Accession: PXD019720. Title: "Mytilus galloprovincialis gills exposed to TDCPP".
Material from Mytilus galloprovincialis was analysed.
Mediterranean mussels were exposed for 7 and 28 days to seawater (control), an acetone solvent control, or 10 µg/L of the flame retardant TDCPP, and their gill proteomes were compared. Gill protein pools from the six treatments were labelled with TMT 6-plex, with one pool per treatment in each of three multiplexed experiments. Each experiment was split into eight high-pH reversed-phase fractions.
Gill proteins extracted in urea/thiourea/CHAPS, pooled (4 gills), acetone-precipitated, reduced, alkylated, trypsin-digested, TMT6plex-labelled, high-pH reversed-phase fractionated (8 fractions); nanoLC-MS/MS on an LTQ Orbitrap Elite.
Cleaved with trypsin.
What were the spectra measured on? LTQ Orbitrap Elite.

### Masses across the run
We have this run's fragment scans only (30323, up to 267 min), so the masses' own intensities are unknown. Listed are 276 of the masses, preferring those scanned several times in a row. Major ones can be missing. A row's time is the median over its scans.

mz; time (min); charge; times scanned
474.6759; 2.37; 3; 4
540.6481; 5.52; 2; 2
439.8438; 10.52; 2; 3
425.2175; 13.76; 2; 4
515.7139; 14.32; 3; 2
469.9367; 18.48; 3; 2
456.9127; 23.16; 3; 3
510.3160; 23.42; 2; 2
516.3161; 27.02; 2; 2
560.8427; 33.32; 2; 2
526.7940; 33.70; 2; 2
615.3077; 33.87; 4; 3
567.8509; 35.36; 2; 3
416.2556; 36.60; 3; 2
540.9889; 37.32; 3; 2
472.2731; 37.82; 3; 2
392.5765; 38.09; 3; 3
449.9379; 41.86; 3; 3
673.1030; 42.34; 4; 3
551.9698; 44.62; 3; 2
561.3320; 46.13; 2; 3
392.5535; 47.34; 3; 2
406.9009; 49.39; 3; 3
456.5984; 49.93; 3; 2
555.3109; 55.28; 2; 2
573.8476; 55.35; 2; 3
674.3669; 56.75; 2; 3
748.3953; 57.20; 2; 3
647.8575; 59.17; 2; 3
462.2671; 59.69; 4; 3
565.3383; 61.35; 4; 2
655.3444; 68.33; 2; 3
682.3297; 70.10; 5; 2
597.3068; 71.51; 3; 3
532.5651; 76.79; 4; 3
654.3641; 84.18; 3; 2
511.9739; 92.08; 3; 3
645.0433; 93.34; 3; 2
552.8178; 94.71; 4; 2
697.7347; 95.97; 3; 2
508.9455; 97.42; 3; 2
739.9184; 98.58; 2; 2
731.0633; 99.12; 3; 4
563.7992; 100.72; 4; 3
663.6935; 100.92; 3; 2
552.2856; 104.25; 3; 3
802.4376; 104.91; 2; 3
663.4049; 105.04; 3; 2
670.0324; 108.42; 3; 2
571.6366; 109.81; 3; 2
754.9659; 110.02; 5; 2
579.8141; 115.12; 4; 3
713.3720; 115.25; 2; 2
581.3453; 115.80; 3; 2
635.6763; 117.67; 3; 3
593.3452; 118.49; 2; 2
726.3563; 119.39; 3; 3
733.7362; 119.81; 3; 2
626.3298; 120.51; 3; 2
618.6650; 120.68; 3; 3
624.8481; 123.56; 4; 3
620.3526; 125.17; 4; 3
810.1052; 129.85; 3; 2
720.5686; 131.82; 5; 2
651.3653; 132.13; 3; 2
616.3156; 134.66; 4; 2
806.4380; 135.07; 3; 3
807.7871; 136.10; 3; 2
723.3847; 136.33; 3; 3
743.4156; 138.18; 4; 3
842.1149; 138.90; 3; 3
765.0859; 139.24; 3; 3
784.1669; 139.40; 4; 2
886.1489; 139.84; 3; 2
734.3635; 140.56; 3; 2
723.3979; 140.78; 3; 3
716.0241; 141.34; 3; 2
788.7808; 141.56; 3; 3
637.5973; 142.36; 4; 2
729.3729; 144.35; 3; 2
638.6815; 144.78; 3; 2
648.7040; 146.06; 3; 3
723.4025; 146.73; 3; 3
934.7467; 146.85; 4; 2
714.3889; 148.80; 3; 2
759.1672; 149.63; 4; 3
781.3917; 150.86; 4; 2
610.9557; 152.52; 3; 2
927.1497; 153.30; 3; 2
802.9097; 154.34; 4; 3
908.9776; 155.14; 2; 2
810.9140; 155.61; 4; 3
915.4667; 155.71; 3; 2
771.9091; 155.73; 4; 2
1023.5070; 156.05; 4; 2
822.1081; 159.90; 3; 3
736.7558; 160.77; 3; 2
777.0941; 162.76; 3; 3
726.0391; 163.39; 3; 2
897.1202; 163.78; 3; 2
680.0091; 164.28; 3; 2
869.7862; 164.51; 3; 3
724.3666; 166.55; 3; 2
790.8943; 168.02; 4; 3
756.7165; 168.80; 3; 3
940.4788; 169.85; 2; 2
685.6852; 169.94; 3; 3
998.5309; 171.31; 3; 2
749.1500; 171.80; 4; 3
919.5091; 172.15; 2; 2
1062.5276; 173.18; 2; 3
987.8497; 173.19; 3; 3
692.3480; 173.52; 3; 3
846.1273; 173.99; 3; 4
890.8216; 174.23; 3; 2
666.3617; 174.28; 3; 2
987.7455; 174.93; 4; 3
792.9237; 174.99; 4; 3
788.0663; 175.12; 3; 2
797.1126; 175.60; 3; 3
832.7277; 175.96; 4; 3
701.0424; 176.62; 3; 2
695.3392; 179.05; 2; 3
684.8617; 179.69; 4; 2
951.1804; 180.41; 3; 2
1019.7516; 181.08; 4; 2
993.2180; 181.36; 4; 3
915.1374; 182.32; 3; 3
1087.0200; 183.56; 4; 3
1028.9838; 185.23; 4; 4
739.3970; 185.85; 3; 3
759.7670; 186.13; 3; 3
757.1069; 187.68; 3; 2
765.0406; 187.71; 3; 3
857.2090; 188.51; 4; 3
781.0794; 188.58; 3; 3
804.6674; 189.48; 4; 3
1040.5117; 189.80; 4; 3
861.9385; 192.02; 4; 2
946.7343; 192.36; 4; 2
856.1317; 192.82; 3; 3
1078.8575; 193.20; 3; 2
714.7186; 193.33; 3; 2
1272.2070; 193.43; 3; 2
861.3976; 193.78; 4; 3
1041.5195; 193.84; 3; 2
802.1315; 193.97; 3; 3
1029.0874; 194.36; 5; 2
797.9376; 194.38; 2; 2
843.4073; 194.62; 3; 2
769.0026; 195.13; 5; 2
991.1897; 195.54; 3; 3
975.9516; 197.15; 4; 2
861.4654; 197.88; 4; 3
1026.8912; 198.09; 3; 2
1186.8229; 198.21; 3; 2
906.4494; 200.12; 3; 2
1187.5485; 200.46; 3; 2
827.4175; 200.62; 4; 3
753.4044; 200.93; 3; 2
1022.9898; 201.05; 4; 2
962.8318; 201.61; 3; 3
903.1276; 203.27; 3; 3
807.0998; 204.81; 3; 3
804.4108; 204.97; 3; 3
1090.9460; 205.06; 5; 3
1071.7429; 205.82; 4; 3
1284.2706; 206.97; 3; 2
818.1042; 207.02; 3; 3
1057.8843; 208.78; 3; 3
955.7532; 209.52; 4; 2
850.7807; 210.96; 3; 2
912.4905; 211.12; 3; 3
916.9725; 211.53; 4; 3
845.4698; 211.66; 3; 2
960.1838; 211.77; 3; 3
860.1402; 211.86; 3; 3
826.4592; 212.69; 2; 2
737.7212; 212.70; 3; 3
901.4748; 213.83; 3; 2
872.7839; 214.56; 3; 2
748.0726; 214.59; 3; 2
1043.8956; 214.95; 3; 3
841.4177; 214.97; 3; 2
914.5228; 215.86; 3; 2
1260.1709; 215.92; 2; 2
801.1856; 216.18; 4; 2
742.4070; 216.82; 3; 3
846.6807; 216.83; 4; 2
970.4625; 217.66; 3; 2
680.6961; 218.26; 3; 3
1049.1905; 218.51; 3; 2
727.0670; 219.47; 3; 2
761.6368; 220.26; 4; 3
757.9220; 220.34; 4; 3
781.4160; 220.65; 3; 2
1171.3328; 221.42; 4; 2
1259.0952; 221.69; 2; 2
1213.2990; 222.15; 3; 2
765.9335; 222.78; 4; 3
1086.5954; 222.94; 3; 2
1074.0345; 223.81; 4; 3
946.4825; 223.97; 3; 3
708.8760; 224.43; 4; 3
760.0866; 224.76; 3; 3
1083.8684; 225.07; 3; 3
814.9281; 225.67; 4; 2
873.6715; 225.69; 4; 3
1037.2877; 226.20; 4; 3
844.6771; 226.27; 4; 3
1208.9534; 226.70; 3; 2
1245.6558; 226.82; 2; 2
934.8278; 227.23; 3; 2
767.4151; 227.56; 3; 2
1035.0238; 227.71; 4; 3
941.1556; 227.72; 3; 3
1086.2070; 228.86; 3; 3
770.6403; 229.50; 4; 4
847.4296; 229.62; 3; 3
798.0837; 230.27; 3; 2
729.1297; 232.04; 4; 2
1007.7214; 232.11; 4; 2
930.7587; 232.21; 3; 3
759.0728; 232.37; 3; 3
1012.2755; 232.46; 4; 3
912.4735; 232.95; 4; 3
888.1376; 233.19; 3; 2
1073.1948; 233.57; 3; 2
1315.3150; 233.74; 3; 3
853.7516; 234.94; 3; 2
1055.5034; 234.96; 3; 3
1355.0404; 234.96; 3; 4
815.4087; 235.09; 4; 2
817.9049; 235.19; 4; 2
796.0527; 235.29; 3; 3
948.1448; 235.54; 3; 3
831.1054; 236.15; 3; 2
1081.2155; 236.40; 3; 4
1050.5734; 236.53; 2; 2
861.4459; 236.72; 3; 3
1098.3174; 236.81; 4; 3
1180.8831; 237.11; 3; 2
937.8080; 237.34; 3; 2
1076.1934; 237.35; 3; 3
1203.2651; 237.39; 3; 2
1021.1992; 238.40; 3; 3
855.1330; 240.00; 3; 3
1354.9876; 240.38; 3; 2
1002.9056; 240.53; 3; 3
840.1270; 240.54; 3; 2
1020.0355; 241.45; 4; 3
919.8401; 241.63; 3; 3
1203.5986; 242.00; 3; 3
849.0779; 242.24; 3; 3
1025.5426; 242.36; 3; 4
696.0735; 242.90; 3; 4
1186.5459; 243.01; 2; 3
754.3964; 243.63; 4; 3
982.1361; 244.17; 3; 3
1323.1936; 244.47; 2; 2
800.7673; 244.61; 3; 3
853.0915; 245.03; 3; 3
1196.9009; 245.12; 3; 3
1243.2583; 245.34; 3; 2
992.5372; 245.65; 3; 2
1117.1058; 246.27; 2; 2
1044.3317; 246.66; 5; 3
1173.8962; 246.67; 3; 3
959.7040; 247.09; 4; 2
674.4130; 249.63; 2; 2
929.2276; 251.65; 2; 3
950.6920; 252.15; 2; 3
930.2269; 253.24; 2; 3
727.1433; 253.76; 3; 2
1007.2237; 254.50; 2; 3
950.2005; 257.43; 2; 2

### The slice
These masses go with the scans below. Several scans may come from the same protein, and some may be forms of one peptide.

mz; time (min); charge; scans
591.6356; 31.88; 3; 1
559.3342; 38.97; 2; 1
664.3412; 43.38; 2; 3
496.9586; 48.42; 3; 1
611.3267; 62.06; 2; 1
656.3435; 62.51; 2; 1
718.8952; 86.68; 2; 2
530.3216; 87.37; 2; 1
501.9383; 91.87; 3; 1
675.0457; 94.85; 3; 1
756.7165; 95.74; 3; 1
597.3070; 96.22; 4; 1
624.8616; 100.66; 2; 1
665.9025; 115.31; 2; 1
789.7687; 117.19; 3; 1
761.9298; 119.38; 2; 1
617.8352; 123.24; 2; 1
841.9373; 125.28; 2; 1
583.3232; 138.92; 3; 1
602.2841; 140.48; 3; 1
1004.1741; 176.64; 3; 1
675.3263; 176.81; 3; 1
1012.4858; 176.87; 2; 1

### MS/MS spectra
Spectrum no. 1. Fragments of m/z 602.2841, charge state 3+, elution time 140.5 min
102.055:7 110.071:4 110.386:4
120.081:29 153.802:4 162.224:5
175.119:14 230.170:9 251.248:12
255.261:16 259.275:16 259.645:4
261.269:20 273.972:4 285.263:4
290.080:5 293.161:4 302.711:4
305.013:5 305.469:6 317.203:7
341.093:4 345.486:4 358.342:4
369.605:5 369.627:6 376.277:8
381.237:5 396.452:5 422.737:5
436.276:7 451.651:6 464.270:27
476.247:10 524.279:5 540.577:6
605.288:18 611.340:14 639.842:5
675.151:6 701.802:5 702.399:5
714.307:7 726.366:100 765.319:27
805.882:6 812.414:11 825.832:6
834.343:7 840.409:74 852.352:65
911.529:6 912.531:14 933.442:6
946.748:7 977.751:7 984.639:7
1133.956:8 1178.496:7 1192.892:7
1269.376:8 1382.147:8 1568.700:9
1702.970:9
Suggested sequence: [+229.1629]-SFFDNISC[+57.0215]EATER (0.99)
Source protein: Protein LSM14 (MGAL_10B056198, A0A8B6BXL3)
Annotation: 102.055 E immonium, 120.081 F immonium, 175.119 y_1, 230.170 intact tag, 290.080 int. C[+57.0215]E, 317.203 b_1, 436.276 a_2, 464.270 b_2, 476.247 y_4, 605.288 y_5, 611.340 b_3, 726.366 b_4, 765.319 y_6, 812.414 a_5, 834.343 y_7-H2O, 840.409 b_5, 852.352 y_7

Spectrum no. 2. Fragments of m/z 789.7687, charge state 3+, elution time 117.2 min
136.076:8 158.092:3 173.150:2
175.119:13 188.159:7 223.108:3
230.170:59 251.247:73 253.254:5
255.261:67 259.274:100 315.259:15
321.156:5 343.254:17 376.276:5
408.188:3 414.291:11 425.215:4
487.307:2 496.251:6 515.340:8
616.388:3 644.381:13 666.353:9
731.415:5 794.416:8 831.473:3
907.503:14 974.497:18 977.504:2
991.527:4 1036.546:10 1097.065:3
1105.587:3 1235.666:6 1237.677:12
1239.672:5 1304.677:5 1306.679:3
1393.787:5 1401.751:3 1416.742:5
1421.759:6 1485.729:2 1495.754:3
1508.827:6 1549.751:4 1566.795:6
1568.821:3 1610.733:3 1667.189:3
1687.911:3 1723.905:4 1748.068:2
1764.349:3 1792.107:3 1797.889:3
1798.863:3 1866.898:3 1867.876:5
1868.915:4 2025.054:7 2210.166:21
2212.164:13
Suggested sequence: [+229.1629]-LATESQDK[+229.1629]ELQGIASYR (0.99)
Source protein: Tetratricopeptide repeat protein 29 (MGAL_10B037325, A0A8B6CZ75)
Annotation: 136.076 Y immonium, 158.092 y_1-NH3, 175.119 y_1, 230.170 intact tag, 315.259 a_1, 321.156 y_2-NH3, 343.254 b_1, 408.188 y_3-NH3, 414.291 b_2, 425.215 y_3, 496.251 y_4, 515.340 b_3, 616.388 a_4, 644.381 b_4, 666.353 y_6, 731.415 b_5, 794.416 y_7, 907.503 y_8, 974.497 b_7, 977.504 y_15(2+), 1036.546 y_9, 1393.787 y_10, 1508.827 y_11, 1723.905 y_13, 2025.054 y_16

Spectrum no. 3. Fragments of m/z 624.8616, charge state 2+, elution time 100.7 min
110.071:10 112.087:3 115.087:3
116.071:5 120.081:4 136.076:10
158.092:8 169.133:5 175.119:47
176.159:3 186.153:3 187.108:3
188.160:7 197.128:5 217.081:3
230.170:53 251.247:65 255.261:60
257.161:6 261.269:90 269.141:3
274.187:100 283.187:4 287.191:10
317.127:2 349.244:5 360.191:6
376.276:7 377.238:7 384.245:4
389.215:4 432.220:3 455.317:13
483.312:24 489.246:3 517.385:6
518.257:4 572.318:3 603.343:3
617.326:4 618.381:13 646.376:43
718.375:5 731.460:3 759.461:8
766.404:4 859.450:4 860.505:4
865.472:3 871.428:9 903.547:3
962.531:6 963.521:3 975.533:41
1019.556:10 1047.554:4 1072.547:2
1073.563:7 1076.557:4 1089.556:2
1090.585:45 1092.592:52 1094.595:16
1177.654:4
Suggested sequence: [+229.1629]-GPVYITDVR (0.99)
Source protein: G8 domain-containing protein (MGAL_10B015038, A0A8B6BGH7)
Annotation: 112.087 R-NH3 immonium, 136.076 Y immonium, 158.092 y_1-NH3, 175.119 y_1, 230.170 intact tag, 257.161 y_2-NH3, 274.187 y_2, 287.191 b_1, 360.191 int. PVY, 384.245 b_2, 389.215 y_3, 455.317 a_3, 483.312 b_3, 603.343 y_5, 618.381 a_4, 646.376 b_4, 731.460 a_5, 759.461 b_5, 766.404 y_6, 860.505 b_6, 865.472 y_7, 962.531 y_8, 975.533 b_7

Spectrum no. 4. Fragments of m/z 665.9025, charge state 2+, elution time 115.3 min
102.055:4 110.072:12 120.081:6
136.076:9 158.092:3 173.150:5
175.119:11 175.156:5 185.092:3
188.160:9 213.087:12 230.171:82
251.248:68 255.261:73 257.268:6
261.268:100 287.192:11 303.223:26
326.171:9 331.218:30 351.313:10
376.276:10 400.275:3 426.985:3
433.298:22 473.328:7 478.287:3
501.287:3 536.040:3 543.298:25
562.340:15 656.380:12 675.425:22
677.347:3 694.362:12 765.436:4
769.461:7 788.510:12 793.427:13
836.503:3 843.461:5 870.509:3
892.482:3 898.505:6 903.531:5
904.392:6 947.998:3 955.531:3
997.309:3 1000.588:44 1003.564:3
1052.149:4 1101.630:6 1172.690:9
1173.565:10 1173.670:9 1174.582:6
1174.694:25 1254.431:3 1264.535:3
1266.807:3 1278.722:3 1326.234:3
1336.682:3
Suggested sequence: [+229.1629]-TPDILEGK[+229.1629] (0.99)
Source protein: G8 domain-containing protein (MGAL_10B015038, A0A8B6BGH7)
Annotation: 102.055 E immonium, 230.171 intact tag, 303.223 a_1, 326.171 int. PDI, 331.218 b_1, 376.276 y_1, 400.275 a_2, 433.298 y_2, 543.298 b_3, 562.340 y_3, 656.380 b_4, 675.425 y_4, 769.461 b_5, 788.510 y_5, 870.509 a_6, 898.505 b_6, 903.531 y_6, 955.531 b_7, 1000.588 y_7

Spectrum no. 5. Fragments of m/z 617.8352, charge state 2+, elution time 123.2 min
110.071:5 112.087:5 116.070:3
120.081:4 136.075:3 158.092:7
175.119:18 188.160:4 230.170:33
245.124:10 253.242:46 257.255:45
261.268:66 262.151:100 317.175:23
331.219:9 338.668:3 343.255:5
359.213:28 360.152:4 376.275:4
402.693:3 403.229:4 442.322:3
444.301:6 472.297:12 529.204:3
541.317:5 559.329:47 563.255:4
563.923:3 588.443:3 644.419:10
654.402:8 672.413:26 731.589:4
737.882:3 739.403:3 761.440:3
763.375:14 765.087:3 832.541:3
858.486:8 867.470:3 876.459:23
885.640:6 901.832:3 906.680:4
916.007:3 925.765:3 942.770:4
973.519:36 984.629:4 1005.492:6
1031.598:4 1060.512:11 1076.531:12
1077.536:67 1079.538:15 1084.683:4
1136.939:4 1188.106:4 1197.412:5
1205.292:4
Suggested sequence: [+229.1629]-EISIWDSR (0.99)
Source protein: Coronin (MGAL_10B069453, A0A8B6CM73)
Annotation: 112.087 R-NH3 immonium, 158.092 y_1-NH3, 175.119 y_1, 230.170 intact tag, 245.124 y_2-NH3, 262.151 y_2, 331.219 a_1, 359.213 b_1, 360.152 y_3-NH3, 444.301 a_2, 472.297 b_2, 541.317 b_3-H2O, 559.329 b_3, 563.255 y_4, 644.419 a_4, 654.402 b_4-H2O, 672.413 b_4, 763.375 y_6, 858.486 b_5, 876.459 y_7, 973.519 b_6

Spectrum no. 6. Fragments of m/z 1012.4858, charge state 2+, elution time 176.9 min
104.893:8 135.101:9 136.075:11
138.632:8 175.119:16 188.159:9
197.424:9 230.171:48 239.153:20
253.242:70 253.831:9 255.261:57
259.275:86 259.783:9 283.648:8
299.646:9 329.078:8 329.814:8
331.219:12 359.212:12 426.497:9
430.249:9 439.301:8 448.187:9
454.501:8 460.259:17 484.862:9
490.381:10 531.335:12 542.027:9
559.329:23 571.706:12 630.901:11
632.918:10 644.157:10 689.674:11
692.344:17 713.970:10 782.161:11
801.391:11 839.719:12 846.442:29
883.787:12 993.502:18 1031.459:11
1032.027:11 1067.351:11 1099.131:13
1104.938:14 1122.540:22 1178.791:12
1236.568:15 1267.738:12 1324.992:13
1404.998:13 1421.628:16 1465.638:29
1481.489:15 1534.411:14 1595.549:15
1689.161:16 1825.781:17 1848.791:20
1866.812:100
Suggested sequence: [+229.1629]-ETVTEGFENMYTAFR (0.99)
Source protein: Prostaglandin reductase 1 (MGAL_10B049295, A0A8B6GK88)
Annotation: 136.075 Y immonium, 175.119 y_1, 230.171 intact tag, 331.219 a_1, 359.212 b_1, 460.259 b_2, 531.335 a_3, 559.329 b_3, 846.442 b_6, 993.502 b_7, 1031.459 y_8, 1122.540 b_8, 1465.638 y_12

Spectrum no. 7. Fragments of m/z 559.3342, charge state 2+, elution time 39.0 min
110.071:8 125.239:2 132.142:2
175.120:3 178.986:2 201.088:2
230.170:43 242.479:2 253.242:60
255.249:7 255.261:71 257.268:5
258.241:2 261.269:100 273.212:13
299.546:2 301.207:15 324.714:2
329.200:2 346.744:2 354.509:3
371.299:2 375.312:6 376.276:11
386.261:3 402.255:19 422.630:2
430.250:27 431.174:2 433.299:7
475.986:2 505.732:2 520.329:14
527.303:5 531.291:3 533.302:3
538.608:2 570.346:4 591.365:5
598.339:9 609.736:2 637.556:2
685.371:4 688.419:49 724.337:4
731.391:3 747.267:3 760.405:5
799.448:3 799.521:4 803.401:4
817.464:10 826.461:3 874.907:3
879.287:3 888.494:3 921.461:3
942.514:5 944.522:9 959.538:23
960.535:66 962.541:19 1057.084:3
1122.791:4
Suggested sequence: [+229.1629]-AEPASGK[+229.1629] (0.99)
Source protein: Elongation factor 1-alpha (EF1-alpha, Q6BD10)
Annotation: 230.170 intact tag, 273.212 a_1, 301.207 b_1, 376.276 y_1, 402.255 a_2, 430.250 b_2, 433.299 y_2, 520.329 y_3, 527.303 b_3, 570.346 a_4, 591.365 y_4, 598.339 b_4, 685.371 b_5, 688.419 y_5, 799.448 y_6-H2O, 817.464 y_6

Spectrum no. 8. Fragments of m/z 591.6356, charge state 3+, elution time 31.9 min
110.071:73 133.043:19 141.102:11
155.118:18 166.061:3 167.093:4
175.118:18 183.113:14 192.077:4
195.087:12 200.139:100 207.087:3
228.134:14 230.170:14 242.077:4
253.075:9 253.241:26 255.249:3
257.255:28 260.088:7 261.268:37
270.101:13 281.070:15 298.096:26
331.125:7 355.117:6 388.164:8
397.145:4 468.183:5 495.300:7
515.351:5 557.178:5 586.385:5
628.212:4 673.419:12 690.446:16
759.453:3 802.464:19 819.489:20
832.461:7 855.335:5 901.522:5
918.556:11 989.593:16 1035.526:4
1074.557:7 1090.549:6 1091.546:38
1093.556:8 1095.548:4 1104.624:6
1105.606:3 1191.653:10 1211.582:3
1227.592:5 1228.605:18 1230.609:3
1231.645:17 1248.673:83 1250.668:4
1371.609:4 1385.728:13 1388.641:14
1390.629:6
Suggested sequence: NIC[+57.0215]HGSDAVESAK[+229.1629]R (0.99)
Source protein: Nucleoside diphosphate kinase (MGAL_10B040864, A0A8B6EKU7)
Annotation: 110.071 H immonium, 133.043 C(cam) immonium, 167.093 int. HG-CO, 175.118 y_1, 195.087 int. HG, 200.139 a_2, 228.134 b_2, 230.170 intact tag, 242.077 int. GSD-H2O, 260.088 int. GSD, 270.101 int. C[+57.0215]H-CO, 298.096 int. C[+57.0215]H, 331.125 int. GSDA, 355.117 int. C[+57.0215]HG, 388.164 b_3, 397.145 int. HGSD, 495.300 y_7(2+), 515.351 y_2-NH3, 586.385 y_3-NH3, 673.419 y_4-NH3, 690.446 y_4, 802.464 y_5-NH3, 819.489 y_5, 855.335 b_8, 901.522 y_6-NH3, 918.556 y_6, 989.593 y_7, 1104.624 y_8, 1191.653 y_9, 1231.645 y_10-NH3, 1248.673 y_10, 1385.728 y_11

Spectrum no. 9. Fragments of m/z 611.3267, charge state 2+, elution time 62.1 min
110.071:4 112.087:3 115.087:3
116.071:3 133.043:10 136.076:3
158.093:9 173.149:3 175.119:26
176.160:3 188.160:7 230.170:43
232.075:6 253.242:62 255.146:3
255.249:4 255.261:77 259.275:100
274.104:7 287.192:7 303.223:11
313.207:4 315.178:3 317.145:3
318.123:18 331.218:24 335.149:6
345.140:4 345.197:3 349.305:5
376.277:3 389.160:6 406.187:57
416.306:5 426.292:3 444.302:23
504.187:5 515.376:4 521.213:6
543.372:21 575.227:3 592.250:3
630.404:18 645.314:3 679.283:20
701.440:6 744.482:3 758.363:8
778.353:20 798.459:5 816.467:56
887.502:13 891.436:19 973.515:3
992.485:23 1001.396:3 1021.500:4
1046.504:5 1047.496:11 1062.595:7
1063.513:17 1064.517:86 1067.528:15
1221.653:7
Suggested sequence: [+229.1629]-TIVSADAC[+57.0215]R (0.99)
Source protein: Prostaglandin reductase 1 (MGAL_10B049295, A0A8B6GK88)
Annotation: 112.087 R-NH3 immonium, 133.043 C(cam) immonium, 158.093 y_1-NH3, 175.119 y_1, 230.170 intact tag, 232.075 int. AC[+57.0215], 274.104 int. SAD, 303.223 a_1, 318.123 y_2-NH3, 331.218 b_1, 335.149 y_2, 345.140 int. SADA, 389.160 y_3-NH3, 406.187 y_3, 416.306 a_2, 426.292 b_2-H2O, 444.302 b_2, 504.187 y_4-NH3, 515.376 a_3, 521.213 y_4, 543.372 b_3, 575.227 y_5-NH3, 592.250 y_5, 630.404 b_4, 679.283 y_6, 701.440 b_5, 778.353 y_7, 798.459 b_6-H2O, 816.467 b_6, 887.502 b_7, 891.436 y_8, 1221.653 parent

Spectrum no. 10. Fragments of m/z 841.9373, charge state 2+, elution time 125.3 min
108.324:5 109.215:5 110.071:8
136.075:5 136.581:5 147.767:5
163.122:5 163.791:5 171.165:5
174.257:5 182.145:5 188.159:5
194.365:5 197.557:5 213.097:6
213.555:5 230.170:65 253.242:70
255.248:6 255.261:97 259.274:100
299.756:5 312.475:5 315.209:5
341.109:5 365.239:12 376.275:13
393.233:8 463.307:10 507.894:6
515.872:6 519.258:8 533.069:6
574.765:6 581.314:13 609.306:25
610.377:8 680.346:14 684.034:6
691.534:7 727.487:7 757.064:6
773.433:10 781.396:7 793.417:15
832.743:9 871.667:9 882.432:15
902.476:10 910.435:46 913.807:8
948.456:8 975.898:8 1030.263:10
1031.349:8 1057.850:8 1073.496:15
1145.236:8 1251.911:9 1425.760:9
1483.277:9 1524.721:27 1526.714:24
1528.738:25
Suggested sequence: [+229.1629]-YSEATEYFSK[+229.1629] (0.99)
Source protein: Tetratricopeptide repeat protein 29 (MGAL_10B037325, A0A8B6CZ75)
Annotation: 136.075 Y immonium, 230.170 intact tag, 365.239 a_1, 376.275 y_1, 393.233 b_1, 463.307 y_2, 581.314 a_3, 609.306 b_3, 610.377 y_3, 680.346 b_4, 773.433 y_4, 781.396 b_5, 902.476 y_5, 910.435 b_6, 1073.496 b_7

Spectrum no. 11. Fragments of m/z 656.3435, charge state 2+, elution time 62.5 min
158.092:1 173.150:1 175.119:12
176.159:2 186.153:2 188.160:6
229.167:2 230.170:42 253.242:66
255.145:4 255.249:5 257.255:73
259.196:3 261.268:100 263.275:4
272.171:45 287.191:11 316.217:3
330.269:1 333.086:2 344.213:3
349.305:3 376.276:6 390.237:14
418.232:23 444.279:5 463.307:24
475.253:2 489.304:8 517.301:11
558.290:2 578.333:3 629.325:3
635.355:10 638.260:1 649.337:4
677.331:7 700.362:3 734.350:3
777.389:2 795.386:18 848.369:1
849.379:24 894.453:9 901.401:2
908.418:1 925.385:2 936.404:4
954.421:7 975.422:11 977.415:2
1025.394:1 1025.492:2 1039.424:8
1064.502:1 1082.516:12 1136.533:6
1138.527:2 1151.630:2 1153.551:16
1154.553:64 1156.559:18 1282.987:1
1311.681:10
Suggested sequence: [+229.1629]-GMVC[+57.0215]GDSK[+229.1629] (0.99)
Source protein: Elongation factor 1-alpha (EF1-alpha, Q6BD10)
Annotation: 230.170 intact tag, 259.196 a_1, 287.191 b_1, 333.086 int. C[+57.0215]GD, 376.276 y_1, 390.237 a_2, 418.232 b_2, 463.307 y_2, 489.304 a_3, 517.301 b_3, 578.333 y_3, 635.355 y_4, 649.337 a_4, 677.331 b_4, 734.350 b_5, 795.386 y_5, 849.379 b_6, 894.453 y_6, 908.418 a_7, 936.404 b_7, 1025.492 y_7, 1311.681 parent

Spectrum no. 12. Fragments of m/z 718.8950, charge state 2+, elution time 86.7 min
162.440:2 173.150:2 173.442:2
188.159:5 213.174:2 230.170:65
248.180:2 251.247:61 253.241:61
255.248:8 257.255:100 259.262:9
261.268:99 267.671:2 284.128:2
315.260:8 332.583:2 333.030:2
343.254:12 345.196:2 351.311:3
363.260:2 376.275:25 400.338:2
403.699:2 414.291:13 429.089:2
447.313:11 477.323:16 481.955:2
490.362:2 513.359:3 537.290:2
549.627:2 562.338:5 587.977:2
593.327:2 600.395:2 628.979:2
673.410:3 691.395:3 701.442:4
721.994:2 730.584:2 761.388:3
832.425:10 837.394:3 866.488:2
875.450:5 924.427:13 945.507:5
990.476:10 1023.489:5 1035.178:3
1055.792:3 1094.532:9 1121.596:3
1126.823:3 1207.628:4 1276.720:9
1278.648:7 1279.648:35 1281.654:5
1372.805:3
Suggested sequence: [+229.1629]-LAVSC[+57.0215]DDAK[+229.1629] (0.99)
Source protein: Coronin (MGAL_10B069453, A0A8B6CM73)
Annotation: 230.170 intact tag, 315.260 a_1, 343.254 b_1, 376.275 y_1, 414.291 b_2, 447.313 y_2, 513.359 b_3, 562.338 y_3, 600.395 b_4, 837.394 y_5, 875.450 b_6, 924.427 y_6, 990.476 b_7, 1023.489 y_7, 1094.532 y_8

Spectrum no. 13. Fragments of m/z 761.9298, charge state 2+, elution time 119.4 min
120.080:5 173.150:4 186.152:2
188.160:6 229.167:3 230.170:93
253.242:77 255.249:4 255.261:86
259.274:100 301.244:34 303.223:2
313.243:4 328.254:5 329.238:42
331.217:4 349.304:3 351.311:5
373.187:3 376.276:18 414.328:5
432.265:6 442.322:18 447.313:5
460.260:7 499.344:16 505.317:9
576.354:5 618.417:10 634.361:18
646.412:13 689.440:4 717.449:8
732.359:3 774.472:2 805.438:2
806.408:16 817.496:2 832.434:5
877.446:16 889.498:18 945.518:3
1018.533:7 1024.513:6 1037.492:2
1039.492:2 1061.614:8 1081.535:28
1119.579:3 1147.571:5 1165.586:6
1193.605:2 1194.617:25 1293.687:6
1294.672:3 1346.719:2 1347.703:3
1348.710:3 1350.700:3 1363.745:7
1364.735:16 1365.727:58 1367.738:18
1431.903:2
Suggested sequence: [+229.1629]-VIGFAGDEEK[+229.1629] (0.99)
Source protein: Prostaglandin reductase 1 (MGAL_10B049295, A0A8B6GK88)
Annotation: 120.080 F immonium, 230.170 intact tag, 301.244 a_1, 329.238 b_1, 376.276 y_1, 414.328 a_2, 442.322 b_2, 499.344 b_3, 505.317 y_2, 618.417 a_4, 634.361 y_3, 646.412 b_4, 717.449 b_5, 732.359 y_4-NH3, 774.472 b_6, 806.408 y_5, 877.446 y_6, 889.498 b_7, 1018.533 b_8, 1024.513 y_7, 1081.535 y_8, 1147.571 b_9, 1194.617 y_9
Another precursor seems to contribute: [+229.1629]-TEPFQLEAK[+229.1629], charge 2, m/z 760.94; its peaks: 447.313 y_2, 460.260 b_2, 576.354 y_3, 689.440 y_4, 817.496 y_5, 832.434 b_5, 945.518 b_6, 1061.614 y_7

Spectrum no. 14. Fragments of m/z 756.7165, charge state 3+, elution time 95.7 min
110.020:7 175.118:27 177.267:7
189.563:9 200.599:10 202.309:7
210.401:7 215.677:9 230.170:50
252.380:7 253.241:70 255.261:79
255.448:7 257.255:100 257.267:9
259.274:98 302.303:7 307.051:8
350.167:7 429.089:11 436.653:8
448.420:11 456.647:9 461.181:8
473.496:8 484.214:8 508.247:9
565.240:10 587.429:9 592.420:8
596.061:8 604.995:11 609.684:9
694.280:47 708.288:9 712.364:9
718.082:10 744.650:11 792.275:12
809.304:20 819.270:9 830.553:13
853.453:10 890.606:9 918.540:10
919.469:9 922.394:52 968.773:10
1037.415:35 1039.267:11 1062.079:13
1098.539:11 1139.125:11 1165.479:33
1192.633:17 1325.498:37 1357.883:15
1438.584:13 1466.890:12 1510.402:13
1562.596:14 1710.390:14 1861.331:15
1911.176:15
Suggested sequence: [+229.1629]-K[+229.1629]VGSLC[+57.0215]QDIDEC[+57.0215]TER (0.99)
Source protein: Uncharacterized protein (MGAL_10B012551, A0A8B6H523)
Annotation: 175.118 y_1, 230.170 intact tag, 565.240 y_4, 587.429 b_1, 694.280 y_5, 792.275 y_6-NH3, 809.304 y_6, 830.553 b_4, 922.394 y_7, 1037.415 y_8, 1165.479 y_9, 1325.498 y_10, 1438.584 y_11

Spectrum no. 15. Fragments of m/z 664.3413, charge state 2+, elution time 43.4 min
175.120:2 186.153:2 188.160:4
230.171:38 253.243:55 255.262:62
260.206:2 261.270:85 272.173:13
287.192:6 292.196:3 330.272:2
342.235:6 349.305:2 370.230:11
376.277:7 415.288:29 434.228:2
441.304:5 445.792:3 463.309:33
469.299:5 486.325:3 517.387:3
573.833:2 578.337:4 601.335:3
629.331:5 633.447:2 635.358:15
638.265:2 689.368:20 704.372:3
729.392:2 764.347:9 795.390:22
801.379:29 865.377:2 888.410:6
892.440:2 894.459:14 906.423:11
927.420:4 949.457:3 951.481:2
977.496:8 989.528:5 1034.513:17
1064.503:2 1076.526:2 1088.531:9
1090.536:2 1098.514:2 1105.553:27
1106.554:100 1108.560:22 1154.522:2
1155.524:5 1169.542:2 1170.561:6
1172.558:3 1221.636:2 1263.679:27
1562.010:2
Compared with scan 11, this peptide measures about 16.00 Da heavier. Recurring here: scan 11's b_1, y_1, y_2, y_3, y_4, y_5 and y_6. Moved by the same mass: scan 11's b_2 to 434.228, b_6 to 865.377.
Suggested sequence: [+229.1629]-GM[+15.9949]VC[+57.0215]GDSK[+229.1629] (0.90)
Source protein: Elongation factor 1-alpha (EF1-alpha, Q6BD10)
Annotation: 230.171 intact tag, 287.192 b_1, 370.230 b_2-CH4SO, 376.277 y_1, 434.228 b_2, 463.309 y_2, 469.299 b_3-CH4SO, 578.337 y_3, 629.331 b_4-CH4SO, 635.358 y_4, 795.390 y_5, 801.379 b_6-CH4SO, 865.377 b_6, 888.410 b_7-CH4SO, 894.459 y_6, 977.496 y_7-CH4SO

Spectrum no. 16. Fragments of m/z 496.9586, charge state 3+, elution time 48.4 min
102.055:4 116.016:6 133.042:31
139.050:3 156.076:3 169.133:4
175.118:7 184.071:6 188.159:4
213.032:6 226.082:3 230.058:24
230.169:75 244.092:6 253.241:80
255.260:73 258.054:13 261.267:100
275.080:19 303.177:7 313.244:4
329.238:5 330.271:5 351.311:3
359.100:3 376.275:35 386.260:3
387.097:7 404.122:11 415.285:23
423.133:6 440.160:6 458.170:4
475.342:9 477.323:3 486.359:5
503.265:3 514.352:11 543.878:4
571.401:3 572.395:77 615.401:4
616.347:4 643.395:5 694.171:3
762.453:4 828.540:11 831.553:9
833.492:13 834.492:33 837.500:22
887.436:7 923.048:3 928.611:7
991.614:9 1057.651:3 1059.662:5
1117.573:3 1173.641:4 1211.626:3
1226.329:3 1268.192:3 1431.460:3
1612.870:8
Suggested sequence: no confident match

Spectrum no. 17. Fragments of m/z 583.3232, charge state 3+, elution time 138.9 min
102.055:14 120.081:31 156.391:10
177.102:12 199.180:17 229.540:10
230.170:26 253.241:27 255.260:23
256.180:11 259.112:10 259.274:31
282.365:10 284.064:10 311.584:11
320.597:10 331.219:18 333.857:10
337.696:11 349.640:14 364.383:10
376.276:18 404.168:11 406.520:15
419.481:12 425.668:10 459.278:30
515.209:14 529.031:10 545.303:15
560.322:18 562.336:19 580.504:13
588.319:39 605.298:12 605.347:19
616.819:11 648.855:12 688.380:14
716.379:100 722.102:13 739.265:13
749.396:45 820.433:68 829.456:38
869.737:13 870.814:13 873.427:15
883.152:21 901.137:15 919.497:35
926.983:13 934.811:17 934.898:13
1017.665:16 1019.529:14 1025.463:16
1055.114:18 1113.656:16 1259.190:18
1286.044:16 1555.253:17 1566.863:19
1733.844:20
Suggested sequence: [+229.1629]-TQEQIVAGFQELR (0.99)
Source protein: Prefoldin subunit 2 (MGAL_10B003478, A0A8B6BNH3)
Annotation: 102.055 E immonium, 120.081 F immonium, 230.170 intact tag, 331.219 b_1, 459.278 b_2, 545.303 y_4, 560.322 a_3, 588.319 b_3, 688.380 a_4, 716.379 b_4, 749.396 y_6, 820.433 y_7, 829.456 b_5, 919.497 y_8

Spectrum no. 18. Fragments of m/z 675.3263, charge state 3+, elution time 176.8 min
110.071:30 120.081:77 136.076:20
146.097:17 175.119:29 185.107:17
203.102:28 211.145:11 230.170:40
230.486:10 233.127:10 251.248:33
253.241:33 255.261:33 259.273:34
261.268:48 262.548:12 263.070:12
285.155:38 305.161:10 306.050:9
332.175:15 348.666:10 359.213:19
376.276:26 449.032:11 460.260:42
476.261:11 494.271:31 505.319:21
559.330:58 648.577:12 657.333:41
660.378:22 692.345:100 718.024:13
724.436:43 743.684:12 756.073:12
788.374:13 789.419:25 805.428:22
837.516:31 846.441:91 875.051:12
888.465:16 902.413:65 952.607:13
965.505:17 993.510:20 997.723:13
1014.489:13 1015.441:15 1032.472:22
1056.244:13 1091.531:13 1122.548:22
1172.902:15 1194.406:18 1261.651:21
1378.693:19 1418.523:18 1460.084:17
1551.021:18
Same neutral mass as scan 6, in a different charge state and at about the same time. Shared peaks include scan 6's b_1, b_2, b_3, b_6, b_7, b_8 and y_1.
Suggested sequence: [+229.1629]-ETVTEGFENMYTAFR (0.99)
Source protein: Prostaglandin reductase 1 (MGAL_10B049295, A0A8B6GK88)
Annotation: 120.081 F immonium, 136.076 Y immonium, 175.119 y_1, 230.170 intact tag, 305.161 y_2-NH3, 359.213 b_1, 460.260 b_2, 476.261 y_4-H2O, 494.271 y_4, 559.330 b_3, 657.333 y_5, 660.378 b_4, 788.374 y_6, 789.419 b_5, 846.441 b_6, 902.413 y_7, 993.510 b_7, 1122.548 b_8

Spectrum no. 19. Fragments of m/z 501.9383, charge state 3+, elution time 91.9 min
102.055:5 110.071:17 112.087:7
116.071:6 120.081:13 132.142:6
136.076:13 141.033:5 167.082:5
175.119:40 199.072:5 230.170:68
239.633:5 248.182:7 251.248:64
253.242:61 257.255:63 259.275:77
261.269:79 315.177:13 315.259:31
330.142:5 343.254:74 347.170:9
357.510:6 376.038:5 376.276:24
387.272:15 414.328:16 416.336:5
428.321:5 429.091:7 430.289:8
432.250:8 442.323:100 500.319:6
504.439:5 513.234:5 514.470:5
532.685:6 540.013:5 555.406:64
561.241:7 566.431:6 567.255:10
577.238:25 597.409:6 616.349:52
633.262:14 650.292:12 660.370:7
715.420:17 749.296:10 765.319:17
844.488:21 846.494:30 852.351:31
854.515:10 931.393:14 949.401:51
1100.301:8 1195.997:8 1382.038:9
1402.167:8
Suggested sequence: unidentified

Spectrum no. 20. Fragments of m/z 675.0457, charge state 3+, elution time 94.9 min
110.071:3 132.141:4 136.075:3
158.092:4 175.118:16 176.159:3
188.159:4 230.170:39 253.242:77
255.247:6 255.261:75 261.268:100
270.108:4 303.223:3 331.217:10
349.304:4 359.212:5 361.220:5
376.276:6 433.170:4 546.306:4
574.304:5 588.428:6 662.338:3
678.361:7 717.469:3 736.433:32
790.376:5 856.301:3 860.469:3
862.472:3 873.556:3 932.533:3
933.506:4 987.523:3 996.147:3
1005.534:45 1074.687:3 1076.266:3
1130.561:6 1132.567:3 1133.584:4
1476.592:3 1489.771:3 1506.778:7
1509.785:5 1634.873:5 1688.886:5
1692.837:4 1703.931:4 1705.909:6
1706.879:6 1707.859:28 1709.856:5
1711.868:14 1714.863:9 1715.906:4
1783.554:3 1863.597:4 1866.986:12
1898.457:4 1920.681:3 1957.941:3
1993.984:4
Suggested sequence: [+229.1629]-ESQSK[+229.1629]PGDYVLSVR (0.90)
Source protein: protein-tyrosine-phosphatase (MGAL_10B073962, A0A8B6CWI5)
Annotation: 136.075 Y immonium, 158.092 y_1-NH3, 175.118 y_1, 230.170 intact tag, 331.217 a_1, 359.212 b_1, 361.220 y_3, 546.306 a_3, 574.304 b_3, 736.433 y_6, 987.523 y_9-H2O, 1005.534 y_9

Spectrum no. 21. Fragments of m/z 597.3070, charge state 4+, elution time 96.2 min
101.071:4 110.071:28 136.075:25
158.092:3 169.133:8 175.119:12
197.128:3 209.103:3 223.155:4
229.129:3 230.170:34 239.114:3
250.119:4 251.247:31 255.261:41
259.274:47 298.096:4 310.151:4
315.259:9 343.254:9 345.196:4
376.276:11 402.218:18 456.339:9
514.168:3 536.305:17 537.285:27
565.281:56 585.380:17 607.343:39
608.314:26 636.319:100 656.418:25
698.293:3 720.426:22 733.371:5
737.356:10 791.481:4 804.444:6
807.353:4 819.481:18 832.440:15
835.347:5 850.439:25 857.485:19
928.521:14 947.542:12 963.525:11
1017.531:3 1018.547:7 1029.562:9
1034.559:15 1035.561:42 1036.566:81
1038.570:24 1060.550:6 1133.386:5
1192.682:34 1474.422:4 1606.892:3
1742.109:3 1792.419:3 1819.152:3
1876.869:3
Suggested sequence: [+229.1629]-N[+0.9840]GYAPVLDC[+57.0215]HTAHIAC[+57.0215]K[+229.1629] (0.99)
Source protein: Elongation factor 1-alpha (EF1-alpha, Q6BD10)
Annotation: 110.071 H immonium, 136.075 Y immonium, 230.170 intact tag, 310.151 int. HTA, 345.196 b_1, 376.276 y_1, 402.218 b_2, 514.168 int. DC[+57.0215]HT, 536.305 y_2, 537.285 a_3, 565.281 b_3, 607.343 y_3, 636.319 b_4, 720.426 y_4, 733.371 b_5, 804.444 a_6, 832.440 b_6, 857.485 y_5, 928.521 y_6, 1029.562 y_7, 1060.550 b_8

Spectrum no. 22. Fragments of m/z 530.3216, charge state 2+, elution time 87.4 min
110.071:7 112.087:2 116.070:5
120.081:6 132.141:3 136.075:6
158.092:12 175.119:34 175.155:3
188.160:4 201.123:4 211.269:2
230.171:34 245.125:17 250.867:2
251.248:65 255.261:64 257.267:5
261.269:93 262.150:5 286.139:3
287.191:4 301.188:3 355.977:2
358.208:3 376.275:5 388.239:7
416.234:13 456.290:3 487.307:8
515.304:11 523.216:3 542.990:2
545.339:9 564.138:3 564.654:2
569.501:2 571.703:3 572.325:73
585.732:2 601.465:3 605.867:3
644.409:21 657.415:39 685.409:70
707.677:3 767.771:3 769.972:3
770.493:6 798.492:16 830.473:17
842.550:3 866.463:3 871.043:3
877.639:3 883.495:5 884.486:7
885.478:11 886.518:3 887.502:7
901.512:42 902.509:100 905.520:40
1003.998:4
Suggested sequence: [+229.1629]-GEVGLLSR (0.99)
Source protein: G8 domain-containing protein (MGAL_10B015038, A0A8B6BGH7)
Annotation: 112.087 R-NH3 immonium, 158.092 y_1-NH3, 175.119 y_1, 230.171 intact tag, 245.125 y_2-NH3, 262.150 y_2, 286.139 int. EVG, 287.191 b_1, 358.208 y_3-NH3, 388.239 a_2, 416.234 b_2, 487.307 a_3, 515.304 b_3, 545.339 y_5, 572.325 b_4, 644.409 y_6, 657.415 a_5, 685.409 b_5, 770.493 a_6, 798.492 b_6

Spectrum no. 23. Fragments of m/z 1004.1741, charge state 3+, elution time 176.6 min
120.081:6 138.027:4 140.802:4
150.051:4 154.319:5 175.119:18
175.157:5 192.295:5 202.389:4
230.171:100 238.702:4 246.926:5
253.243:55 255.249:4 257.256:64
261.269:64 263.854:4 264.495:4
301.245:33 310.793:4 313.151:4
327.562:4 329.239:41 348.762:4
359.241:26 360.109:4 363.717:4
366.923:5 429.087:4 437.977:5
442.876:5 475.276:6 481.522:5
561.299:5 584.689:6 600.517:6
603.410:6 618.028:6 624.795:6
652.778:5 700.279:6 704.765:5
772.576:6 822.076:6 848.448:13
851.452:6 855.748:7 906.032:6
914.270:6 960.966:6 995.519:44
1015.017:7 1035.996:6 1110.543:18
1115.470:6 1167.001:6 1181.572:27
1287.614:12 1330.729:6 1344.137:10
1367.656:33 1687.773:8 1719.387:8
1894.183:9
Suggested sequence: [+229.1629]-VPTNEEEEEK[+229.1629]WADFSSISDLAR (0.90)
Source protein: Serine/threonine-protein phosphatase 6 regulatory subunit 3 (MGAL_10B025671, A0A8B6H459)
Annotation: 120.081 F immonium, 175.119 y_1, 230.171 intact tag, 301.245 a_1, 313.151 int. PTN, 329.239 b_1, 359.241 y_3, 561.299 y_5, 700.279 int. PTNEEE, 848.448 y_8, 995.519 y_9, 1110.543 y_10, 1181.572 y_11, 1367.656 y_12

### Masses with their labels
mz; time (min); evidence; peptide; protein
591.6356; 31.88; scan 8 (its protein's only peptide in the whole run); NIC[+57.0215]HGSDAVESAK[+229.1629]R; Nucleoside diphosphate kinase (A0A8B6EKU7) (rests on one peptide)
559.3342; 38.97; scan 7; [+229.1629]-AEPASGK[+229.1629]; EF1-alpha
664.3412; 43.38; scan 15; [+229.1629]-GM[+15.9949]VC[+57.0215]GDSK[+229.1629]; EF1-alpha
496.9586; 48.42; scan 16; no label; -
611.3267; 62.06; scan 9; [+229.1629]-TIVSADAC[+57.0215]R; Prostaglandin reductase 1 (A0A8B6GK88)
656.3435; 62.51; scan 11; [+229.1629]-GMVC[+57.0215]GDSK[+229.1629]; EF1-alpha
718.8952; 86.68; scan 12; [+229.1629]-LAVSC[+57.0215]DDAK[+229.1629]; Coronin (A0A8B6CM73)
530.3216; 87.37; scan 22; [+229.1629]-GEVGLLSR; G8 domain-containing protein (A0A8B6BGH7)
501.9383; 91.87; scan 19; no label; -
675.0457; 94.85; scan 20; [+229.1629]-ESQSK[+229.1629]PGDYVLSVR; protein-tyrosine-phosphatase (A0A8B6CWI5)
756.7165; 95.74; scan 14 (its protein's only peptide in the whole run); [+229.1629]-K[+229.1629]VGSLC[+57.0215]QDIDEC[+57.0215]TER; Uncharacterized protein (A0A8B6H523) (rests on one peptide)
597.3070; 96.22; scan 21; [+229.1629]-N[+0.9840]GYAPVLDC[+57.0215]HTAHIAC[+57.0215]K[+229.1629]; EF1-alpha
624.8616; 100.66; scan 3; [+229.1629]-GPVYITDVR; G8 domain-containing protein (A0A8B6BGH7)
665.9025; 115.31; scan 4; [+229.1629]-TPDILEGK[+229.1629]; G8 domain-containing protein (A0A8B6BGH7)
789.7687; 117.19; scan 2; [+229.1629]-LATESQDK[+229.1629]ELQGIASYR; Tetratricopeptide repeat protein 29 (A0A8B6CZ75)
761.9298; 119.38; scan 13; [+229.1629]-VIGFAGDEEK[+229.1629]; Prostaglandin reductase 1 (A0A8B6GK88)
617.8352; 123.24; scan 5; [+229.1629]-EISIWDSR; Coronin (A0A8B6CM73)
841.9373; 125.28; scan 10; [+229.1629]-YSEATEYFSK[+229.1629]; Tetratricopeptide repeat protein 29 (A0A8B6CZ75)
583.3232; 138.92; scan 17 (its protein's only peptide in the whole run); [+229.1629]-TQEQIVAGFQELR; Prefoldin subunit 2 (A0A8B6BNH3) (rests on one peptide)
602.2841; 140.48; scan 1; [+229.1629]-SFFDNISC[+57.0215]EATER; Protein LSM14 (A0A8B6BXL3)
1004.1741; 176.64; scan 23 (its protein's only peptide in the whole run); [+229.1629]-VPTNEEEEEK[+229.1629]WADFSSISDLAR; Serine/threonine-protein phosphatase 6 regulatory subunit 3 (A0A8B6H459) (rests on one peptide)
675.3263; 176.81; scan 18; [+229.1629]-ETVTEGFENMYTAFR; Prostaglandin reductase 1 (A0A8B6GK88)
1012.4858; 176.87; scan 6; [+229.1629]-ETVTEGFENMYTAFR; Prostaglandin reductase 1 (A0A8B6GK88)

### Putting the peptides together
- Scans 2 and 10: 2 peptides of Tetratricopeptide repeat protein 29 (MGAL_10B037325, A0A8B6CZ75). These scans cover residues 454-470 and 561-570 of its 691 residues.
- Scans 3, 4 and 22: 3 peptides of G8 domain-containing protein (MGAL_10B015038, A0A8B6BGH7). These scans cover residues 150-157, 391-398 and 745-753 of its 1107 residues.
- Scans 5 and 12: 2 peptides of Coronin (MGAL_10B069453, A0A8B6CM73). These scans cover residues 247-254 and 602-610 of its 968 residues.
- Scans 6, 9, 13 and 18: 3 peptides of Prostaglandin reductase 1 (MGAL_10B049295, A0A8B6GK88). These scans cover residues 96-104, 168-177 and 297-311 of its 326 residues.
- Scans 7, 11, 15 and 21: 3 peptides of Elongation factor 1-alpha (EF1-alpha, Q6BD10). These scans cover residues 323-330, 355-371 and 444-450 of its 462 residues.